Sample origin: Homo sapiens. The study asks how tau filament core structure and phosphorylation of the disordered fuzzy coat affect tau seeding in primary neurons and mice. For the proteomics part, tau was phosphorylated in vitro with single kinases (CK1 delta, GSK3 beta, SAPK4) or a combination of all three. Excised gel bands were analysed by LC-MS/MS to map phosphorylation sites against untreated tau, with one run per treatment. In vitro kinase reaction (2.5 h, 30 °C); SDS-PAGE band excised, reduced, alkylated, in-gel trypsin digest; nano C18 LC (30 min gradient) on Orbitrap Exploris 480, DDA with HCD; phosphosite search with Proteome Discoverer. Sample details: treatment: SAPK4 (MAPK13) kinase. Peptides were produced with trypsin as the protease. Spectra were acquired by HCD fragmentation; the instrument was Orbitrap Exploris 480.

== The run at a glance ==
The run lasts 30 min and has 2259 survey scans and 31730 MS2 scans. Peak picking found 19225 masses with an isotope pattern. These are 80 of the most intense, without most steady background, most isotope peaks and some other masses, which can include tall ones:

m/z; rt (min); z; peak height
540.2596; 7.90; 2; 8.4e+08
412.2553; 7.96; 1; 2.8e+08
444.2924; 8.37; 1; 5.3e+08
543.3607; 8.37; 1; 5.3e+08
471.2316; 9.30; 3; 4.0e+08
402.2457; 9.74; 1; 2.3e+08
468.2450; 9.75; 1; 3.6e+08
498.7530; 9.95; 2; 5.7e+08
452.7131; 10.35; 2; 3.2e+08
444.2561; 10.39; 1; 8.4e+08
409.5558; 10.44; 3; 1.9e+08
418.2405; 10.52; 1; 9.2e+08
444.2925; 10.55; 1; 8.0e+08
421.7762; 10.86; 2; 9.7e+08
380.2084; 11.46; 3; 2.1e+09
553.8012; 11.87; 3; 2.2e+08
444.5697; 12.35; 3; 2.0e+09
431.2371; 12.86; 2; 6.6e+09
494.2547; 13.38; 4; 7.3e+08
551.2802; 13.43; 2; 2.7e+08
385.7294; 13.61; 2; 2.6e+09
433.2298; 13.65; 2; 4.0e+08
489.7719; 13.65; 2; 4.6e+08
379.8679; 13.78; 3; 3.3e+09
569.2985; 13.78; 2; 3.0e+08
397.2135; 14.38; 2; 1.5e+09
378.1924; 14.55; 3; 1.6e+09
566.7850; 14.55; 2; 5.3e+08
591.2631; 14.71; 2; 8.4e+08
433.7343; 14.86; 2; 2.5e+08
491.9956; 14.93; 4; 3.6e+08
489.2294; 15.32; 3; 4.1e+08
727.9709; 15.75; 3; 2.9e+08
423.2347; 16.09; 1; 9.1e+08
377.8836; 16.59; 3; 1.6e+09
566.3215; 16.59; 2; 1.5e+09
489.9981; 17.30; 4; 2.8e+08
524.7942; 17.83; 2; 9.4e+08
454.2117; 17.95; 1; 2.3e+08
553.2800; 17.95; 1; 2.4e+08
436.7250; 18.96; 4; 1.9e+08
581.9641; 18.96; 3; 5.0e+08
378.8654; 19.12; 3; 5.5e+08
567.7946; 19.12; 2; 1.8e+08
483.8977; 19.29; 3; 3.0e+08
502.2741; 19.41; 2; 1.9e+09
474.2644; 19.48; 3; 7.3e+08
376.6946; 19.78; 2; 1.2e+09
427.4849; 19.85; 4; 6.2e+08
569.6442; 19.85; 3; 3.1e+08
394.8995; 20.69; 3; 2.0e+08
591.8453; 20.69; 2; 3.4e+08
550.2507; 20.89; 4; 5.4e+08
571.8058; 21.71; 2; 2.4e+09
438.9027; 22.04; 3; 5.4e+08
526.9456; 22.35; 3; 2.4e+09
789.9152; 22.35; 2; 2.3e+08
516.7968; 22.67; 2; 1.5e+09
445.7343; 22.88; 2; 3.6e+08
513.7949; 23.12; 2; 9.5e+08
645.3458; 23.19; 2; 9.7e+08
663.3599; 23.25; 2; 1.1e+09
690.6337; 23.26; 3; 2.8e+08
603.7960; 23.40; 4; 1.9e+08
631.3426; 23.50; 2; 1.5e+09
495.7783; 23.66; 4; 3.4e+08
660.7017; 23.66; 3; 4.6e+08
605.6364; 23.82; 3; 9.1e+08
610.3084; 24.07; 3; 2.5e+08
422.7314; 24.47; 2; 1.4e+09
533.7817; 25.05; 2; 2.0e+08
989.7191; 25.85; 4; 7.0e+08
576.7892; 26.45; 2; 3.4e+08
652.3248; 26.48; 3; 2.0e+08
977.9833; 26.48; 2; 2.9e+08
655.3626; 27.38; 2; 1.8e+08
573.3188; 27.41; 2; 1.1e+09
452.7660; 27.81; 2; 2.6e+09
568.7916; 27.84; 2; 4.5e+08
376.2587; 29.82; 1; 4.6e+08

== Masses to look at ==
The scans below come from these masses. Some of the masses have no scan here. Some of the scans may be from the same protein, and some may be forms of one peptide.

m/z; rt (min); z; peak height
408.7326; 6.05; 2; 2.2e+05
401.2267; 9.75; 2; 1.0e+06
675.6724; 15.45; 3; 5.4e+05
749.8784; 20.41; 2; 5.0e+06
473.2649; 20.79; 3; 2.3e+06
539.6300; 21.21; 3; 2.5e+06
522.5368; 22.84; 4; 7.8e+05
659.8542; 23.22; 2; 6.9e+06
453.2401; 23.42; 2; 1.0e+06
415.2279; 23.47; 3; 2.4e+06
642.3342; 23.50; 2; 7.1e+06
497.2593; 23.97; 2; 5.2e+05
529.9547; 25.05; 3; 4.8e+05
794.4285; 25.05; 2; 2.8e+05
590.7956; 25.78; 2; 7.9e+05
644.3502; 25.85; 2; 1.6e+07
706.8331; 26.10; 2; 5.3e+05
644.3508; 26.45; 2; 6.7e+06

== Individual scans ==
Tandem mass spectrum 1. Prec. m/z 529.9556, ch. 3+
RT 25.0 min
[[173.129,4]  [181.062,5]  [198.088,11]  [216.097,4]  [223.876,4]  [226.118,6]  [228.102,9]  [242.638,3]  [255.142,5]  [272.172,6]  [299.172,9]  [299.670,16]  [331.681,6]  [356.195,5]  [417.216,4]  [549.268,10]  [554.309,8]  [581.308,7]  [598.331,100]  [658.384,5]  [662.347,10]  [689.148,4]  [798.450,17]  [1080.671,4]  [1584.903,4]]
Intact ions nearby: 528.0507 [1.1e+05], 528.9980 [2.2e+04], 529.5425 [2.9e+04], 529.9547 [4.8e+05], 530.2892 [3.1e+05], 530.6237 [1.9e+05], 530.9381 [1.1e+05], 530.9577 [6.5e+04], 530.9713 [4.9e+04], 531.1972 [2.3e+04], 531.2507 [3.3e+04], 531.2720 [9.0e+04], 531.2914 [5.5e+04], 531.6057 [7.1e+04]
Fragment matches:
mz,ion
272.172,y2+ +PR
598.331,y5+ +PQT
299.670,y5++
798.450,y7+ +SL
299.172,b3+ +[Formyl]-AAK
549.268,b5+ +SY
662.347,b6+ +I
331.681,b6++
255.142,y2-NH3+
356.195,y3-NH3+
581.308,y5-NH3+
198.088,int(QS-H2O)
216.097,int(QS)
226.118,int(PQ)
Possible peptides:
1. [Formyl]-AAKSYIQSLPQTPR, 20%
2. AAK[Formyl]SYIQSLPQTPR, 15%
3. something else, 65%
Too few site-determining ions to place the modification firmly.

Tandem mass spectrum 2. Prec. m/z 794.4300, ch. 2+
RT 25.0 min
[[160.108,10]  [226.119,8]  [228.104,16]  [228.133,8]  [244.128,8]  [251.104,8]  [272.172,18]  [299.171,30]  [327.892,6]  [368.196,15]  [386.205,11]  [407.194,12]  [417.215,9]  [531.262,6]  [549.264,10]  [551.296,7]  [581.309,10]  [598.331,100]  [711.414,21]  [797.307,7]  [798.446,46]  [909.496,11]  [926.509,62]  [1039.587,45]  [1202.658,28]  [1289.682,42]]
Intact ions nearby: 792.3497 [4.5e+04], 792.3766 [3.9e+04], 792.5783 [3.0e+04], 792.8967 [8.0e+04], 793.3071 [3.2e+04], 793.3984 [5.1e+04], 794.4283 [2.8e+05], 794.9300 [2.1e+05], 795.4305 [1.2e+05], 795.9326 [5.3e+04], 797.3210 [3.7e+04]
Fragment matches:
mz,ion
272.172,y2+ +PR
598.331,y5+ +PQT
711.414,y6+ +L
798.446,y7+ +S
926.509,y8+ +Q
1039.587,y9+ +I
1202.658,y10+ +Y
1289.682,y11+ +S
299.171,b3+ +AAK[Formyl]
386.205,b4+ +S
549.264,b5+ +Y
581.309,y5-NH3+
368.196,b4-H2O+
531.262,b5-H2O+
226.119,int(PQ)
228.133,int(AK[Formyl])
244.128,int(K[Formyl]S)
251.104,int(SY)
407.194,int(K[Formyl]SY)
Possible peptides:
1. AAK[Formyl]SYIQSLPQTPR, 65%
2. [Formyl]-AAKSYIQSLPQTPR, 25%
Too few site-determining ions to place the modification firmly.

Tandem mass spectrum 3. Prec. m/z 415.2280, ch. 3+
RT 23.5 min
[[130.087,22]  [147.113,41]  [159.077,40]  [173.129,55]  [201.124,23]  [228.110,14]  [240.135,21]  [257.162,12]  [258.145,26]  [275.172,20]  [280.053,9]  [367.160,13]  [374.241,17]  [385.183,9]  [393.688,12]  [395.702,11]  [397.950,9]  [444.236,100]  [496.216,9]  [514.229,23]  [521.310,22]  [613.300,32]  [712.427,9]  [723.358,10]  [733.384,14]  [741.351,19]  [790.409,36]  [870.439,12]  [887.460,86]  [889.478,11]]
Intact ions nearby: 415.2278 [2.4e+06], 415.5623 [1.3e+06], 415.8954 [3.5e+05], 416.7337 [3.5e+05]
Fragment matches:
mz,ion
147.113,y1+ +K
275.172,y2+ +Q
374.241,y3+ +V
521.310,y4+ +F
733.384,y6+ +T[Dehydrated]E
790.409,y7+ +G
887.460,y8+ +P
444.236,y8++
201.124,b2+ +VT
258.145,b3+ +G
870.439,b9+
130.087,y1-NH3+
257.162,y2-H2O+
240.135,b3-H2O+
173.129,a2+
159.077,int(TG)
367.160,int(PGT[Dehydrated]E)
514.229,int(PGT[Dehydrated]EF)
613.300,int(PGT[Dehydrated]EFV)
Possible peptides:
1. VTGVPGT[Dehydrated]EFVQK, 50%
2. VTGVPGTE[Dehydrated]FVQK, 40%
Too few site-determining ions to place the modification firmly.

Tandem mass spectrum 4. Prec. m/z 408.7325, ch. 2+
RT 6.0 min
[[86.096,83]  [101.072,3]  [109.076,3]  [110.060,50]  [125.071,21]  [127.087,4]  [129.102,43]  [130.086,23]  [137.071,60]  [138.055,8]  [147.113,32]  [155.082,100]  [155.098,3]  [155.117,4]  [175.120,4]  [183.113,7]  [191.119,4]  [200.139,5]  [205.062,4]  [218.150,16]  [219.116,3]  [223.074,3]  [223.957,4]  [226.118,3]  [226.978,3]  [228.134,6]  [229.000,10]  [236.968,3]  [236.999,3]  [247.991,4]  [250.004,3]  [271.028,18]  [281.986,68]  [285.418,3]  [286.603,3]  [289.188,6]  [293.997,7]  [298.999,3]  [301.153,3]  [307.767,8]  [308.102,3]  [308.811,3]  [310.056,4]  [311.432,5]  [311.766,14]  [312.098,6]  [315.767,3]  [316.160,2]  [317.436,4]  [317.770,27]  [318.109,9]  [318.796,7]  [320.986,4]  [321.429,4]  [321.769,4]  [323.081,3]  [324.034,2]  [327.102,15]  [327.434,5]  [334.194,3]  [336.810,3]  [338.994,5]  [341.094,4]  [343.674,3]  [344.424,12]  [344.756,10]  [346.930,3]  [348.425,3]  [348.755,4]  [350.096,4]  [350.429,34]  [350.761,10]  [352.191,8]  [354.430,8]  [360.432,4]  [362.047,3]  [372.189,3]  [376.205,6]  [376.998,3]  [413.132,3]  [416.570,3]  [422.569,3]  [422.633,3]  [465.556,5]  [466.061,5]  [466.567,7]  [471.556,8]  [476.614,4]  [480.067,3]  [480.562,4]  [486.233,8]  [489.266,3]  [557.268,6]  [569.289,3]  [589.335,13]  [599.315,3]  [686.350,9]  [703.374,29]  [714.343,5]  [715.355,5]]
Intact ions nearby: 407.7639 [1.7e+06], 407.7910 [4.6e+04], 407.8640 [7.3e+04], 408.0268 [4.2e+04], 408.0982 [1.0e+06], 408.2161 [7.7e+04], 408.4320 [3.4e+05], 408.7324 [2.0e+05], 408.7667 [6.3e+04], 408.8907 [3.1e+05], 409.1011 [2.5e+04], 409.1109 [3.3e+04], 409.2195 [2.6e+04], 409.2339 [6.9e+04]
Fragment matches:
mz,ion
147.113,y1+ +K
218.150,y2+ +A
289.188,y3+ +A
589.335,y5+ +D[Carbamidomethyl]K
703.374,y6+ +N
352.191,y6++
228.134,b2+ +LN
599.315,b5+ +D[Carbamidomethyl]KA
129.102,y1-H2O+
130.086,y1-NH3+
686.350,y6-NH3+
343.674,y6-NH3++
200.139,a2+
372.189,a3+
486.233,int(ND[Carbamidomethyl]KA)
86.096,immonium L/I
Possible peptides:
1. LND[Carbamidomethyl]KAAK, 30%
2. LNDK[Carbamidomethyl]AAK, 20%
3. something else, 50%
Too few site-determining ions to place the modification firmly.

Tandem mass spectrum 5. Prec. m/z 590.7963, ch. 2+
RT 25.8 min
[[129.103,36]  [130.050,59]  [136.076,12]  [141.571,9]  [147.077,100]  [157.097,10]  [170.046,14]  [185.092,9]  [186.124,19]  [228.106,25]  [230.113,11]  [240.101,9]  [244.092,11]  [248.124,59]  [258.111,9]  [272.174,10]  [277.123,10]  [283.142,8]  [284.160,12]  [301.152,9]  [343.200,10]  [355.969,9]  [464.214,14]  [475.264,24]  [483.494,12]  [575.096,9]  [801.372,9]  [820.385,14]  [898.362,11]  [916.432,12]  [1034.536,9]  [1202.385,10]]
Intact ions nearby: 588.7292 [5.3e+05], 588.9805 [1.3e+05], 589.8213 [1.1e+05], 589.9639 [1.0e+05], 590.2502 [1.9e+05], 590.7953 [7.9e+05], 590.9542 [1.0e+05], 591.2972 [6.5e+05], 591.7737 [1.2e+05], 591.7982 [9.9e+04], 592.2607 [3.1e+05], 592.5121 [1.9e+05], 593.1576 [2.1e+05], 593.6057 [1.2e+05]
Fragment matches:
mz,ion
147.077,y1+ +Q
248.124,y2+ +T
186.124,b2+ +GK
301.152,b3+ +D
464.214,b4+ +Y
820.385,b7+ +LDQ
130.050,y1-NH3+
230.113,y2-H2O+
343.200,y3-H2O+
283.142,b3-H2O+
244.092,int(DQ)
136.076,immonium Y
Possible peptides:
1. GKDYLDQLTQ, 99%

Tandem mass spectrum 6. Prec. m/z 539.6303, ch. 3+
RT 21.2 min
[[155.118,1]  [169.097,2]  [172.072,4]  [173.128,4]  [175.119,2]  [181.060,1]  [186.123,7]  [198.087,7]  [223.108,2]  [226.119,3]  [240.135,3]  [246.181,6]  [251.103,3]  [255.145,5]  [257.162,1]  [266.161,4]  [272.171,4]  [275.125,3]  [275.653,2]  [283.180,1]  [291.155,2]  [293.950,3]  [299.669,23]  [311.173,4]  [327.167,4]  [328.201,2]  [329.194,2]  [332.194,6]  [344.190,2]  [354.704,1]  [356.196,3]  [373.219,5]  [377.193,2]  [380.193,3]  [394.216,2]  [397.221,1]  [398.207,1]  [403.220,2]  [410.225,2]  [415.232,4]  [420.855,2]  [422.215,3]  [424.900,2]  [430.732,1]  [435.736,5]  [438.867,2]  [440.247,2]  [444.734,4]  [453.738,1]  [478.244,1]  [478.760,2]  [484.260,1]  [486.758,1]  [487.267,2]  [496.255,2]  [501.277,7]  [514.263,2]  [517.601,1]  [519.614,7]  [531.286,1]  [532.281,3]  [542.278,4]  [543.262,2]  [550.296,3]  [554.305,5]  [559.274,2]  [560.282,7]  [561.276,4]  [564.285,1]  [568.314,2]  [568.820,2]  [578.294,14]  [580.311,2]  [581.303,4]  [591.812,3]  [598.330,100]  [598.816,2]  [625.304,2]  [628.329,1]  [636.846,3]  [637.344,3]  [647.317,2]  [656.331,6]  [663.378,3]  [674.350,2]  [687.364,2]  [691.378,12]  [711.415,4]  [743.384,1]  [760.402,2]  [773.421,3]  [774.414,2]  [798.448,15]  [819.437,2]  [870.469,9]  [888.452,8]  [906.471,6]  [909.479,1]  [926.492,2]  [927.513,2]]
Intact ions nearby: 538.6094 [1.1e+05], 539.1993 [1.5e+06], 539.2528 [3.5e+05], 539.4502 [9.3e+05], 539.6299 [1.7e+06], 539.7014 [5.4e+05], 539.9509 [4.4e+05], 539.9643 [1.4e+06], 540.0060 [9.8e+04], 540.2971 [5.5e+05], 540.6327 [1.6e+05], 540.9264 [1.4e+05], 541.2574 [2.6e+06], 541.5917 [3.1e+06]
Fragment matches:
mz,ion
175.119,y1+ +R
272.171,y2+ +P
373.219,y3+ +T
501.277,y4+ +Q
598.330,y5+ +P
299.669,y5++
711.415,y6+ +L
798.448,y7+ +S
773.421,y13++
328.201,b3+ +AAK[Carbamidomethyl]
415.232,b4+ +S
578.294,b5+ +Y
691.378,b6+ +I
819.437,b7+ +Q
410.225,b7++
906.471,b8+ +S
453.738,b8++
255.145,y2-NH3+
356.196,y3-NH3+
581.303,y5-NH3+
291.155,y5-NH3++
909.479,y8-NH3+
311.173,b3-NH3+
397.221,b4-H2O+
398.207,b4-NH3+
560.282,b5-H2O+
674.350,b6-NH3+
888.452,b8-H2O+
444.734,b8-H2O++
550.296,b10-NH3++
663.378,a6+
223.108,int(SY-CO)
226.119,int(PQ)
251.103,int(SY)
257.162,int(AK[Carbamidomethyl])
327.167,int(PQT)
344.190,int(AK[Carbamidomethyl]S)
440.247,int(LPQT)
Possible peptides:
1. AAK[Carbamidomethyl]SYIQSLPQTPR, 45%
2. [Carbamidomethyl]-AAKSYIQSLPQTPR, 30%
3. something else, 25%
Too few site-determining ions to place the modification firmly.

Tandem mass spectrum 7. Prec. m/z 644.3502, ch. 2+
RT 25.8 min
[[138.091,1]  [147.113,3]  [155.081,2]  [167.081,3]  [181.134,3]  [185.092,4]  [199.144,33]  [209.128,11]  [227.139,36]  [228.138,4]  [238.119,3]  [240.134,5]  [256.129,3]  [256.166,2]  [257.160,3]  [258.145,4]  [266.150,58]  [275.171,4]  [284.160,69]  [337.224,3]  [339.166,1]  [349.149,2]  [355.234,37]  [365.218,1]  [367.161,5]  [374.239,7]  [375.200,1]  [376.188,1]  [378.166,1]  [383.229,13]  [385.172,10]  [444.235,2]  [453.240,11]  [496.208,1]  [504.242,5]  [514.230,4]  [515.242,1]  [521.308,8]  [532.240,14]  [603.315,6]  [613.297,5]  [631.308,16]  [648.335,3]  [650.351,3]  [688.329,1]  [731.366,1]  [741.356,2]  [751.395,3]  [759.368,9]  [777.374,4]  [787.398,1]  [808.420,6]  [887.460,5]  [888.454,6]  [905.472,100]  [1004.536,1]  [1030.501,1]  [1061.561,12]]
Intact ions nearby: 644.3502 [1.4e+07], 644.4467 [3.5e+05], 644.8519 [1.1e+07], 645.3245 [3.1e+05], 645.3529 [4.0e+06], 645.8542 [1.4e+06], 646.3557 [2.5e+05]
Fragment matches:
mz,ion
147.113,y1+ +K
275.171,y2+ +Q
374.239,y3+ +V
521.308,y4+ +F
650.351,y5+ +E
751.395,y6+ +T
808.420,y7+ +G
905.472,y8+ +P
453.240,y8++
1004.536,y9+ +V
1061.561,y10+ +G
227.139,b2+ +[Delta:H(2)C(2)]-VT
284.160,b3+ +G
383.229,b4+ +V
257.160,y2-H2O+
258.145,y2-NH3+
887.460,y8-H2O+
444.235,y8-H2O++
209.128,b2-H2O+
266.150,b3-H2O+
365.218,b4-H2O+
199.144,a2+
256.166,a3+
355.234,a4+
155.081,int(PG)
238.119,int(PGT-H2O)
256.129,int(PGT)
375.200,int(FVQ)
376.188,int(EFV)
378.166,int(TEF)
385.172,int(PGTE)
504.242,int(EFVQ)
532.240,int(PGTEF)
631.308,int(PGTEFV)
Possible peptides:
1. [Delta:H(2)C(2)]-VTGVPGTEFVQK, 85%
2. something else, 15%

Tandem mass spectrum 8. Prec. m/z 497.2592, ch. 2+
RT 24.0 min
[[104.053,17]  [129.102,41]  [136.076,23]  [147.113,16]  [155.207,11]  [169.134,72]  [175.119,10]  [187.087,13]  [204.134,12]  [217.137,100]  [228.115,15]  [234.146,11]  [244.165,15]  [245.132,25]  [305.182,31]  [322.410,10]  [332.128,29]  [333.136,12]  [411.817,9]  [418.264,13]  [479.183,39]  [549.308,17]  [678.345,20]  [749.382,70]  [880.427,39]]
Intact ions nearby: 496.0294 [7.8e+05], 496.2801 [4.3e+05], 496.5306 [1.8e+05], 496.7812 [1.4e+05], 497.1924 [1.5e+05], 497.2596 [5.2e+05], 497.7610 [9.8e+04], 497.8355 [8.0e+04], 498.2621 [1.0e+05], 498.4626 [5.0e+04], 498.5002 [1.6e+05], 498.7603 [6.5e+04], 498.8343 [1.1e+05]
Fragment matches:
mz,ion
147.113,y1+ +K
204.134,y2+ +G
305.182,y3+ +T
418.264,y4+ +I
549.308,y5+ +M
678.345,y6+ +E
749.382,y7+ +A
880.427,y8+ +M
245.132,b2+ +IM
129.102,y1-H2O+
217.137,a2+
332.128,int(MAE)
104.053,immonium M
Possible peptides:
1. IMAEMITGK, 50%
2. IMAEMLTGK, 50%
These differ only by I and L, which have the same mass.

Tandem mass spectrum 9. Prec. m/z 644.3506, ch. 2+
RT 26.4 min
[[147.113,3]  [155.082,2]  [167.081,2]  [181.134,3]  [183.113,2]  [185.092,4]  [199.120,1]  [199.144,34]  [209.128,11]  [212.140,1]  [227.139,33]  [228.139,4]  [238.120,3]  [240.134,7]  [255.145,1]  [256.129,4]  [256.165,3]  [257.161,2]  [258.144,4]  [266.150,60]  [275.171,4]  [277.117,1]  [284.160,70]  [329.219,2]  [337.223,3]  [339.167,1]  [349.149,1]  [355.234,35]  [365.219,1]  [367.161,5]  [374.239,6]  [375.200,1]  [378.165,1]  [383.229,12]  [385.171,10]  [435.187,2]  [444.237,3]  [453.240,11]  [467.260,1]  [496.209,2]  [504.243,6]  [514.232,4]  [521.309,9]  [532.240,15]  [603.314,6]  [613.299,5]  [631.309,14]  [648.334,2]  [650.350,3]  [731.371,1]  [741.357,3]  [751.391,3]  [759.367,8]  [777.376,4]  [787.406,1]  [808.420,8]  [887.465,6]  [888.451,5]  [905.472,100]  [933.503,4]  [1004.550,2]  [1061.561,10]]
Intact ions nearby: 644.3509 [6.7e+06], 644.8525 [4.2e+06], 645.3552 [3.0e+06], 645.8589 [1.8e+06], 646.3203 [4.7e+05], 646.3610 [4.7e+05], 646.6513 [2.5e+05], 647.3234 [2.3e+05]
The same precursor as scan 7. The peaks in common include that scan's y3+, y4+, y5+, y6+, y7+, y8+, y8++ and y10+.
Fragment matches:
mz,ion
147.113,y1+ +K
275.171,y2+ +Q
374.239,y3+ +V
521.309,y4+ +F
650.350,y5+ +E
751.391,y6+ +T
808.420,y7+ +G
905.472,y8+ +P
453.240,y8++
1061.561,y10+ +GV
227.139,b2+ +[Delta:H(2)C(2)]-VT
284.160,b3+ +G
383.229,b4+ +V
257.161,y2-H2O+
258.144,y2-NH3+
887.465,y8-H2O+
888.451,y8-NH3+
444.237,y8-H2O++
209.128,b2-H2O+
266.150,b3-H2O+
365.219,b4-H2O+
199.144,a2+
256.165,a3+
355.234,a4+
155.082,int(PG)
238.120,int(PGT-H2O)
256.129,int(PGT)
277.117,int(EF)
375.200,int(FVQ)
378.165,int(TEF)
385.171,int(PGTE)
435.187,int(GTEF)
504.243,int(EFVQ)
532.240,int(PGTEF)
631.309,int(PGTEFV)
Possible peptides:
1. [Delta:H(2)C(2)]-VTGVPGTEFVQK, 85%
2. something else, 15%

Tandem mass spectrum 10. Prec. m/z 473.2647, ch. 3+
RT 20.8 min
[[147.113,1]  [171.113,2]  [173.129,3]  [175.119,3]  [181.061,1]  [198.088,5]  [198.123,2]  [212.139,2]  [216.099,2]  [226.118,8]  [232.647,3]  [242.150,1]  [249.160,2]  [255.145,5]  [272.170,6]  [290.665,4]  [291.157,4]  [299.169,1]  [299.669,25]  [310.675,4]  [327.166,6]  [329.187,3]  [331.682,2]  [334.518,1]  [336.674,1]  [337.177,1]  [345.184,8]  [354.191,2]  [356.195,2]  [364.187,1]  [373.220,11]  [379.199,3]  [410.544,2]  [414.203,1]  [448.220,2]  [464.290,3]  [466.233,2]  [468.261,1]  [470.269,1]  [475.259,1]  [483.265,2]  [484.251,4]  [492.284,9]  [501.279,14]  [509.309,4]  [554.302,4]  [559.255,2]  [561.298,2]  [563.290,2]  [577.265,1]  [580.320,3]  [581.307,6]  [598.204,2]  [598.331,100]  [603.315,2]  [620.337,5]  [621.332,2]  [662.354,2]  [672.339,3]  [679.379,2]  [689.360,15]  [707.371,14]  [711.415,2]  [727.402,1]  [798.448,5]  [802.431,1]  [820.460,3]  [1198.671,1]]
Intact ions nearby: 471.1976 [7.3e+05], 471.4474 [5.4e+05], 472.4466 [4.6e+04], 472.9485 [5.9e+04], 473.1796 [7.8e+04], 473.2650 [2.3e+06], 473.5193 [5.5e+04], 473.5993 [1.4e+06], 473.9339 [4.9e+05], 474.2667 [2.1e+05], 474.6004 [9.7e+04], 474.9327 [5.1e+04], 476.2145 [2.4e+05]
Fragment matches:
mz,ion
175.119,y1+ +R
272.170,y2+ +P
373.220,y3+ +T
501.279,y4+ +Q
598.331,y5+ +P
299.669,y5++
711.415,y6+ +L
798.448,y7+ +S
379.199,b3+ +KSY
492.284,b4+ +I
620.337,b5+ +Q
310.675,b5++
707.371,b6+ +S
354.191,b6++
820.460,b7+ +L
255.145,y2-NH3+
356.195,y3-NH3+
483.265,y4-H2O+
484.251,y4-NH3+
580.320,y5-H2O+
581.307,y5-NH3+
290.665,y5-H2O++
291.157,y5-NH3++
198.123,b2-H2O+
475.259,b4-NH3+
603.315,b5-NH3+
689.360,b6-H2O+
345.184,b6-H2O++
464.290,a4+
679.379,a6+
198.088,int(QS-H2O)
216.099,int(QS)
226.118,int(PQ)
242.150,int(IQ)
327.166,int(PQT)
364.187,int(SYI)
Possible peptides:
1. KSYIQSLPQTPR, 99%

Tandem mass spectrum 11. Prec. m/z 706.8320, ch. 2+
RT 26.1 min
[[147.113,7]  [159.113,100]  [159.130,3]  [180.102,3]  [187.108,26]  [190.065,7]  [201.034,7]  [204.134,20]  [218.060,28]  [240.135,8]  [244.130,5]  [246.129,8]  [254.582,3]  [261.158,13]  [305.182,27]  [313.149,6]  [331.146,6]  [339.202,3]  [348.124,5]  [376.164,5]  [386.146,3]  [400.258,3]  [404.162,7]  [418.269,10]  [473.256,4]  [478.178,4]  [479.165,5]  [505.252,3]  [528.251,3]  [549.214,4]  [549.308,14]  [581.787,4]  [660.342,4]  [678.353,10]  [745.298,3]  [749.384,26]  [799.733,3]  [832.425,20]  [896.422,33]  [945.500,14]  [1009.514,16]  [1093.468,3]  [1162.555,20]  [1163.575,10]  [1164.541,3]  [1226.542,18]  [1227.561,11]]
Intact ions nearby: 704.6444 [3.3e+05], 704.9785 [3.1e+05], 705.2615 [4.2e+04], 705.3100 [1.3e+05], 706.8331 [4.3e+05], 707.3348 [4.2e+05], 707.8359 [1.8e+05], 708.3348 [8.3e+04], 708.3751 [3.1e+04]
Fragment matches:
mz,ion
147.113,y1+ +K
204.134,y2+ +G
305.182,y3+ +T
418.269,y4+ +I
549.308,y5+ +M
678.353,y6+ +E
749.384,y7+ +A
896.422,y8+ +M[Oxidation]
1009.514,y9+ +I
505.252,y9++
1226.542,y11+ +GC[Carbamidomethyl]
187.108,b2+ +SV
244.130,b3+ +G
404.162,b4+ +C[Carbamidomethyl]
400.258,y4-H2O+
660.342,y6-H2O+
832.425,y8-CH4SO+
473.256,y9-CH4SO++
1162.555,y11-CH4SO+
386.146,b4-H2O+
159.113,a2+
376.164,a4+
190.065,int(GC[Carbamidomethyl]-CO)
218.060,int(GC[Carbamidomethyl])
331.146,int(GC[Carbamidomethyl]I)
348.124,int(M[Oxidation]AE)
478.178,int(GC[Carbamidomethyl]IM[Oxidation])
479.165,int(M[Oxidation]AEM)
Possible peptides:
1. SVGC[Carbamidomethyl]IM[Oxidation]AEMITGK, 50%
2. SVGC[Carbamidomethyl]IM[Oxidation]AEMLTGK, 50%
These differ only by I and L, which have the same mass.

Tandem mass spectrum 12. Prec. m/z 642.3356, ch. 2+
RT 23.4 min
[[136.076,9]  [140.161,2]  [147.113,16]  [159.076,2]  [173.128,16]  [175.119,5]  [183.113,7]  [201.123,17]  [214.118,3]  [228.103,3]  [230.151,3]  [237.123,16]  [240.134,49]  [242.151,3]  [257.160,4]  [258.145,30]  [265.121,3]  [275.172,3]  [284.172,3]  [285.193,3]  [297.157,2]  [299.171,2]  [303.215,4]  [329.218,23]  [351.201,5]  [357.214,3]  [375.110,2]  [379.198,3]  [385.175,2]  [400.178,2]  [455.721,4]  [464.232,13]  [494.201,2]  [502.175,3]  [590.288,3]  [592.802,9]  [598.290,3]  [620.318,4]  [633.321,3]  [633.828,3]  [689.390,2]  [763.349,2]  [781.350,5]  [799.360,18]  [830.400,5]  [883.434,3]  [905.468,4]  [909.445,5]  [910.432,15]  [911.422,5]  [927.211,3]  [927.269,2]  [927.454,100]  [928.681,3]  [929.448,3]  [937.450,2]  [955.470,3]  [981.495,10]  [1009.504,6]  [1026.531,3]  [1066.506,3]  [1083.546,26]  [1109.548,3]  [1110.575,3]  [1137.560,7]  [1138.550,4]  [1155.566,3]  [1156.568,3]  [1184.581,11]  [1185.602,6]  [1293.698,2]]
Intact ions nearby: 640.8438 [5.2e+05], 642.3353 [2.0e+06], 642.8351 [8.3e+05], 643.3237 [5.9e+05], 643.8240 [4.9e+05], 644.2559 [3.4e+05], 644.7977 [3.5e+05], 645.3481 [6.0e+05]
Fragment matches:
mz,ion
147.113,y1+ +K
275.172,y2+ +Q
830.400,y7+
927.454,y8+ +P
464.232,y8++
1026.531,y9+ +V
1083.546,y10+ +G
1184.581,y11+ +T
592.802,y11++
201.123,b2+ +VT
258.145,b3+ +G
357.214,b4+ +V
763.349,b8+
910.432,b9+ +F
1009.504,b10+ +V
1137.560,b11+ +Q
257.160,y2-H2O+
909.445,y8-H2O+
455.721,y8-NH3++
1066.506,y10-NH3+
183.113,b2-H2O+
240.134,b3-H2O+
173.128,a2+
230.151,a3+
329.218,a4+
981.495,a10+
633.321,prec-H2O++
633.828,prec-NH3++
159.076,int(TG)
Possible peptides:
1. VTGVPGTEFVQK and a sodium ion in place of a proton (+21.982 Da), position not fixed by the fragments, 90%

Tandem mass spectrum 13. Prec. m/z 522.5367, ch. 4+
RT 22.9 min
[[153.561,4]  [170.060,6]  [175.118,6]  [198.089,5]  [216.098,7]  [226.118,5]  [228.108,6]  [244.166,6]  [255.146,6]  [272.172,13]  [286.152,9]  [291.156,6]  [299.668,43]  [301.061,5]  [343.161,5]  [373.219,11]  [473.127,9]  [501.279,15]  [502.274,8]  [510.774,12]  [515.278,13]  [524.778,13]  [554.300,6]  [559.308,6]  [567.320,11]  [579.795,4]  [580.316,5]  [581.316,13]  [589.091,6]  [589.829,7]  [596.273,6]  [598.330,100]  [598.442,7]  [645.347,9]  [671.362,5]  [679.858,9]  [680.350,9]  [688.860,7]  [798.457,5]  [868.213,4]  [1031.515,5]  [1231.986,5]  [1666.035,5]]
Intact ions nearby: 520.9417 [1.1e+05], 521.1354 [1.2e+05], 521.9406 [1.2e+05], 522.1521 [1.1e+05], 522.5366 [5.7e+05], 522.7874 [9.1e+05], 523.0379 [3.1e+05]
Fragment matches:
mz,ion
175.118,y1+ +R
272.172,y2+ +P
373.219,y3+ +T
501.279,y4+ +Q
598.330,y5+ +P
299.668,y5++
343.161,b3+ +LND
798.457,b7+
524.778,b9++ +SY
581.316,b10++ +I
645.347,b11++ +Q
688.860,b12++ +S
255.146,y2-NH3+
580.316,y5-H2O+
291.156,y5-NH3++
1031.515,b9-NH3+
679.858,b12-H2O++
680.350,b12-NH3++
198.089,int(QS-H2O)
216.098,int(QS)
226.118,int(PQ)
Possible peptides:
1. LNDKAAK[Carbamidomethyl]SYIQSLPQTPR, 25%
2. LNDK[Carbamidomethyl]AAKSYIQSLPQTPR, 25%
3. [Carbamidomethyl]-LNDKAAKSYIQSLPQTPR, 15%
4. LND[Carbamidomethyl]KAAKSYIQSLPQTPR, 5%
5. something else, 30%
Too few site-determining ions to place the modification firmly.

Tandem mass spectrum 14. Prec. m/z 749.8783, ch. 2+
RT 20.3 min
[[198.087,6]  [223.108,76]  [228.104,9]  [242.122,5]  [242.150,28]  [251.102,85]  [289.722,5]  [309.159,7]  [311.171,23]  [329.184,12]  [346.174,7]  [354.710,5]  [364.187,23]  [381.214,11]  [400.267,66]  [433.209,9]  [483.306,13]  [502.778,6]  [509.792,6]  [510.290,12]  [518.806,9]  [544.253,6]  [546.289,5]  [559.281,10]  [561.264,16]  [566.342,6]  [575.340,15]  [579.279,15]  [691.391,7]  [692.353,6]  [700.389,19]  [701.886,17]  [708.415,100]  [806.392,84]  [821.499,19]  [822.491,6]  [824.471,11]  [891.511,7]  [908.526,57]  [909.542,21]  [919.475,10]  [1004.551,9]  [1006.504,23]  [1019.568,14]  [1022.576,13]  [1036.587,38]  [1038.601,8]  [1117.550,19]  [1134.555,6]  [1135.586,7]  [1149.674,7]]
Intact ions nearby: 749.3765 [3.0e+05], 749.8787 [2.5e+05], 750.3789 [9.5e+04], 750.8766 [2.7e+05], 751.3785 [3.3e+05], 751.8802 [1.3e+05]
Fragment matches:
mz,ion
400.267,y3+ +PRK
806.392,y6+ +PQT[Phospho]
919.475,y7+ +L
1006.504,y8+ +S
1134.555,y9+ +Q
251.102,b2+ +SY
364.187,b3+ +I
579.279,b5+ +QS
692.353,b6+ +L
483.306,y4-H3PO4+
708.415,y6-H3PO4+
354.710,y6-H3PO4++
821.499,y7-H3PO4+
908.526,y8-H3PO4+
1036.587,y9-H3PO4+
1117.550,y9-NH3+
518.806,y9-H3PO4++
559.281,y9-NH3++
1149.674,y10-H3PO4+
575.340,y10-H3PO4++
346.174,b3-H2O+
561.264,b5-H2O+
223.108,a2+
700.389,prec-H3PO4++
242.150,int(IQ)
311.171,int(IQS-H2O)
329.184,int(IQS)
Possible peptides:
1. SYIQSLPQT[Phospho]PRK picked at isotope +1, 99%

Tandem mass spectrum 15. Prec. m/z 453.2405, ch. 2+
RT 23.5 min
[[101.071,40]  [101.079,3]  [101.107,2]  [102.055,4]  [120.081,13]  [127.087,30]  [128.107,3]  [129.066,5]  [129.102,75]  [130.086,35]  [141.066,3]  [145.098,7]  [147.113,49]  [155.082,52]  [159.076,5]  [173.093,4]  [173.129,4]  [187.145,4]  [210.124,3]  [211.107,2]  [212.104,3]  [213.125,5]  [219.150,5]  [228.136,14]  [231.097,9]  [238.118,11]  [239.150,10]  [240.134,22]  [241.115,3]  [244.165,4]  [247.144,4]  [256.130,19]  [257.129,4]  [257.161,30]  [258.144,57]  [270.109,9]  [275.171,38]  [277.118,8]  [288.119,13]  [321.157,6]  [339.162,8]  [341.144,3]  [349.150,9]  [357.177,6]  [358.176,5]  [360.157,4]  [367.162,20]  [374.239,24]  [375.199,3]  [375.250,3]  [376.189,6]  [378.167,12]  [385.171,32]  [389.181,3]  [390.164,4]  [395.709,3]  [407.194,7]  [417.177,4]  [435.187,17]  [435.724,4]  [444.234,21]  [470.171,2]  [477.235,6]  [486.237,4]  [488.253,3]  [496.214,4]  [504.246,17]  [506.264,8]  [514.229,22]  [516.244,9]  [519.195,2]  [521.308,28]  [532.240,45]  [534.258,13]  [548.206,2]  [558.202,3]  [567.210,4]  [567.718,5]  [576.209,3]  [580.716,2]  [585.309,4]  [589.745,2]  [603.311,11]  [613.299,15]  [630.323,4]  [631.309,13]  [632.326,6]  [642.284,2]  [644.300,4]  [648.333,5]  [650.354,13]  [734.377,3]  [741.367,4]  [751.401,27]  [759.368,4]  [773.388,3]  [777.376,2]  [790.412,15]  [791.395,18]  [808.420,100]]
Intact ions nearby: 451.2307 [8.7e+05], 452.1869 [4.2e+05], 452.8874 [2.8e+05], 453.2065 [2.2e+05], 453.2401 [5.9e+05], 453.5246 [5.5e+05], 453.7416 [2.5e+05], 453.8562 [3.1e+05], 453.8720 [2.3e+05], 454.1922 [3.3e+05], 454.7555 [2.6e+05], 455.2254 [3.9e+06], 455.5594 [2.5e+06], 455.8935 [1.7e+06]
Against scan 12, this peptide measures about 378.19 Da lighter. Shared peaks include that scan's y1+ and y2+. Shifted by that mass: that scan's b9+ to 532.240 (b5+ here), b10+ to 631.309 (b6+ here), b11+ to 759.368 (b7+ here).
Fragment matches:
mz,ion
147.113,y1+ +K
275.171,y2+ +Q
374.239,y3+ +V
521.308,y4+ +F
650.354,y5+ +E
751.401,y6+ +T
808.420,y7+ +G
155.082,b2+ +PG
256.130,b3+ +T
385.171,b4+ +E
532.240,b5+ +F
631.309,b6+ +V
759.368,b7+ +Q
129.102,y1-H2O+
130.086,y1-NH3+
257.161,y2-H2O+
258.144,y2-NH3+
734.377,y6-NH3+
790.412,y7-H2O+
791.395,y7-NH3+
395.709,y7-H2O++
238.118,b3-H2O+
367.162,b4-H2O+
514.229,b5-H2O+
613.299,b6-H2O+
127.087,a2+
228.136,a3+
357.177,a4+
504.246,a5+
603.311,a6+
444.234,prec-H2O++
141.066,int(GT-H2O)
159.076,int(GT)
219.150,int(FV-CO)
231.097,int(TE)
247.144,int(FV)
270.109,int(GTE-H2O)
277.118,int(EF)
288.119,int(GTE)
358.176,int(EFV-H2O)
360.157,int(TEF-H2O)
376.189,int(EFV)
378.167,int(TEF)
435.187,int(GTEF)
477.235,int(TEFV)
101.071,immonium Q
101.107,immonium K
102.055,immonium E
120.081,immonium F
Possible peptides:
1. PGTEFVQK, 99%

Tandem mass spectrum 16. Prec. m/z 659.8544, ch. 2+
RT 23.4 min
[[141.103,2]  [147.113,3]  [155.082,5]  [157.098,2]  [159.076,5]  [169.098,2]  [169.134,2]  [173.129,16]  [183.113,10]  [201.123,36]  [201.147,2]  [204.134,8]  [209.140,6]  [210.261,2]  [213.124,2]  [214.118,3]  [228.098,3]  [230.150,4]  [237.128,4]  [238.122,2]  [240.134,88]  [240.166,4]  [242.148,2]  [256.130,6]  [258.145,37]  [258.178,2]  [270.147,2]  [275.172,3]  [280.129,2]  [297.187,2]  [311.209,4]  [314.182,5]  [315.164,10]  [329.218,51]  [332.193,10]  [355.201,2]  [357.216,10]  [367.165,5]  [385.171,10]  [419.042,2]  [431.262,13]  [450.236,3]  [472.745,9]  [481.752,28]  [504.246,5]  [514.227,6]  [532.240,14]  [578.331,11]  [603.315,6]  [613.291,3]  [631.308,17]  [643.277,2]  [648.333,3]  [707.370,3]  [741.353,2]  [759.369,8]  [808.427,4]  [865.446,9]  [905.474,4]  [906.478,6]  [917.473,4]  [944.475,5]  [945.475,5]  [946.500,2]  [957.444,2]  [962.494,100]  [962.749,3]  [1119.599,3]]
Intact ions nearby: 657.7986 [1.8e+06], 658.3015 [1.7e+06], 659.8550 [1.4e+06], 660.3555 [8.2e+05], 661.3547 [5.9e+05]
Fragment matches: none made
Possible peptides: unidentified

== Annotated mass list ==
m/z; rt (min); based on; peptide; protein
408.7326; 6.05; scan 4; LND[Carbamidomethyl]KAAK (only a guess); MAPK13, if the peptide is right
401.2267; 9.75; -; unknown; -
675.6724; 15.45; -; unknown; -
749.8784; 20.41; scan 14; SYIQSLPQT[Phospho]PRK picked at isotope +1; MAPK13
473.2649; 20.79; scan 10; KSYIQSLPQTPR; MAPK13
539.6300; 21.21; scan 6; AAK[Carbamidomethyl]SYIQSLPQTPR (only a guess); MAPK13, if the peptide is right
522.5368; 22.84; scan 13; LNDKAAK[Carbamidomethyl]SYIQSLPQTPR (only a guess); MAPK13, if the peptide is right
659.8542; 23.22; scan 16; unknown; -
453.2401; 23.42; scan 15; PGTEFVQK; MAPK13
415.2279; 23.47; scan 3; VTGVPGT[Dehydrated]EFVQK (site uncertain); MAPK13
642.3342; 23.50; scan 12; VTGVPGTEFVQK plus a sodium ion in place of a proton (+21.982 Da), site not determined; MAPK13
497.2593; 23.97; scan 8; IMAEMITGK (I or L uncertain); MAPK13 (or a close relative)
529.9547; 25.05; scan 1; [Formyl]-AAKSYIQSLPQTPR (only a guess); MAPK13, if the peptide is right
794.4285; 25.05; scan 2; AAK[Formyl]SYIQSLPQTPR (site uncertain); MAPK13
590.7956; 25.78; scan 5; GKDYLDQLTQ; MAPK13
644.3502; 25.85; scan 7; [Delta:H(2)C(2)]-VTGVPGTEFVQK; MAPK13
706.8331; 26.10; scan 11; SVGC[Carbamidomethyl]IM[Oxidation]AEMITGK (I or L uncertain); MAPK13 (or a close relative)
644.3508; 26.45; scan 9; [Delta:H(2)C(2)]-VTGVPGTEFVQK; MAPK13

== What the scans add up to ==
- Scans 2, 3, 5, 7, 8, 9, 10, 11, 12, 14 and 15: 8 peptides of Mitogen-activated protein kinase 13 (MAPK13, O15264). These scans cover residues 208-220, 225-234, 238-249 and 254-268 of its 365 residues. 2 of the peptides could also come from a close relative. Scans 1, 4, 6 and 13 may belong here too.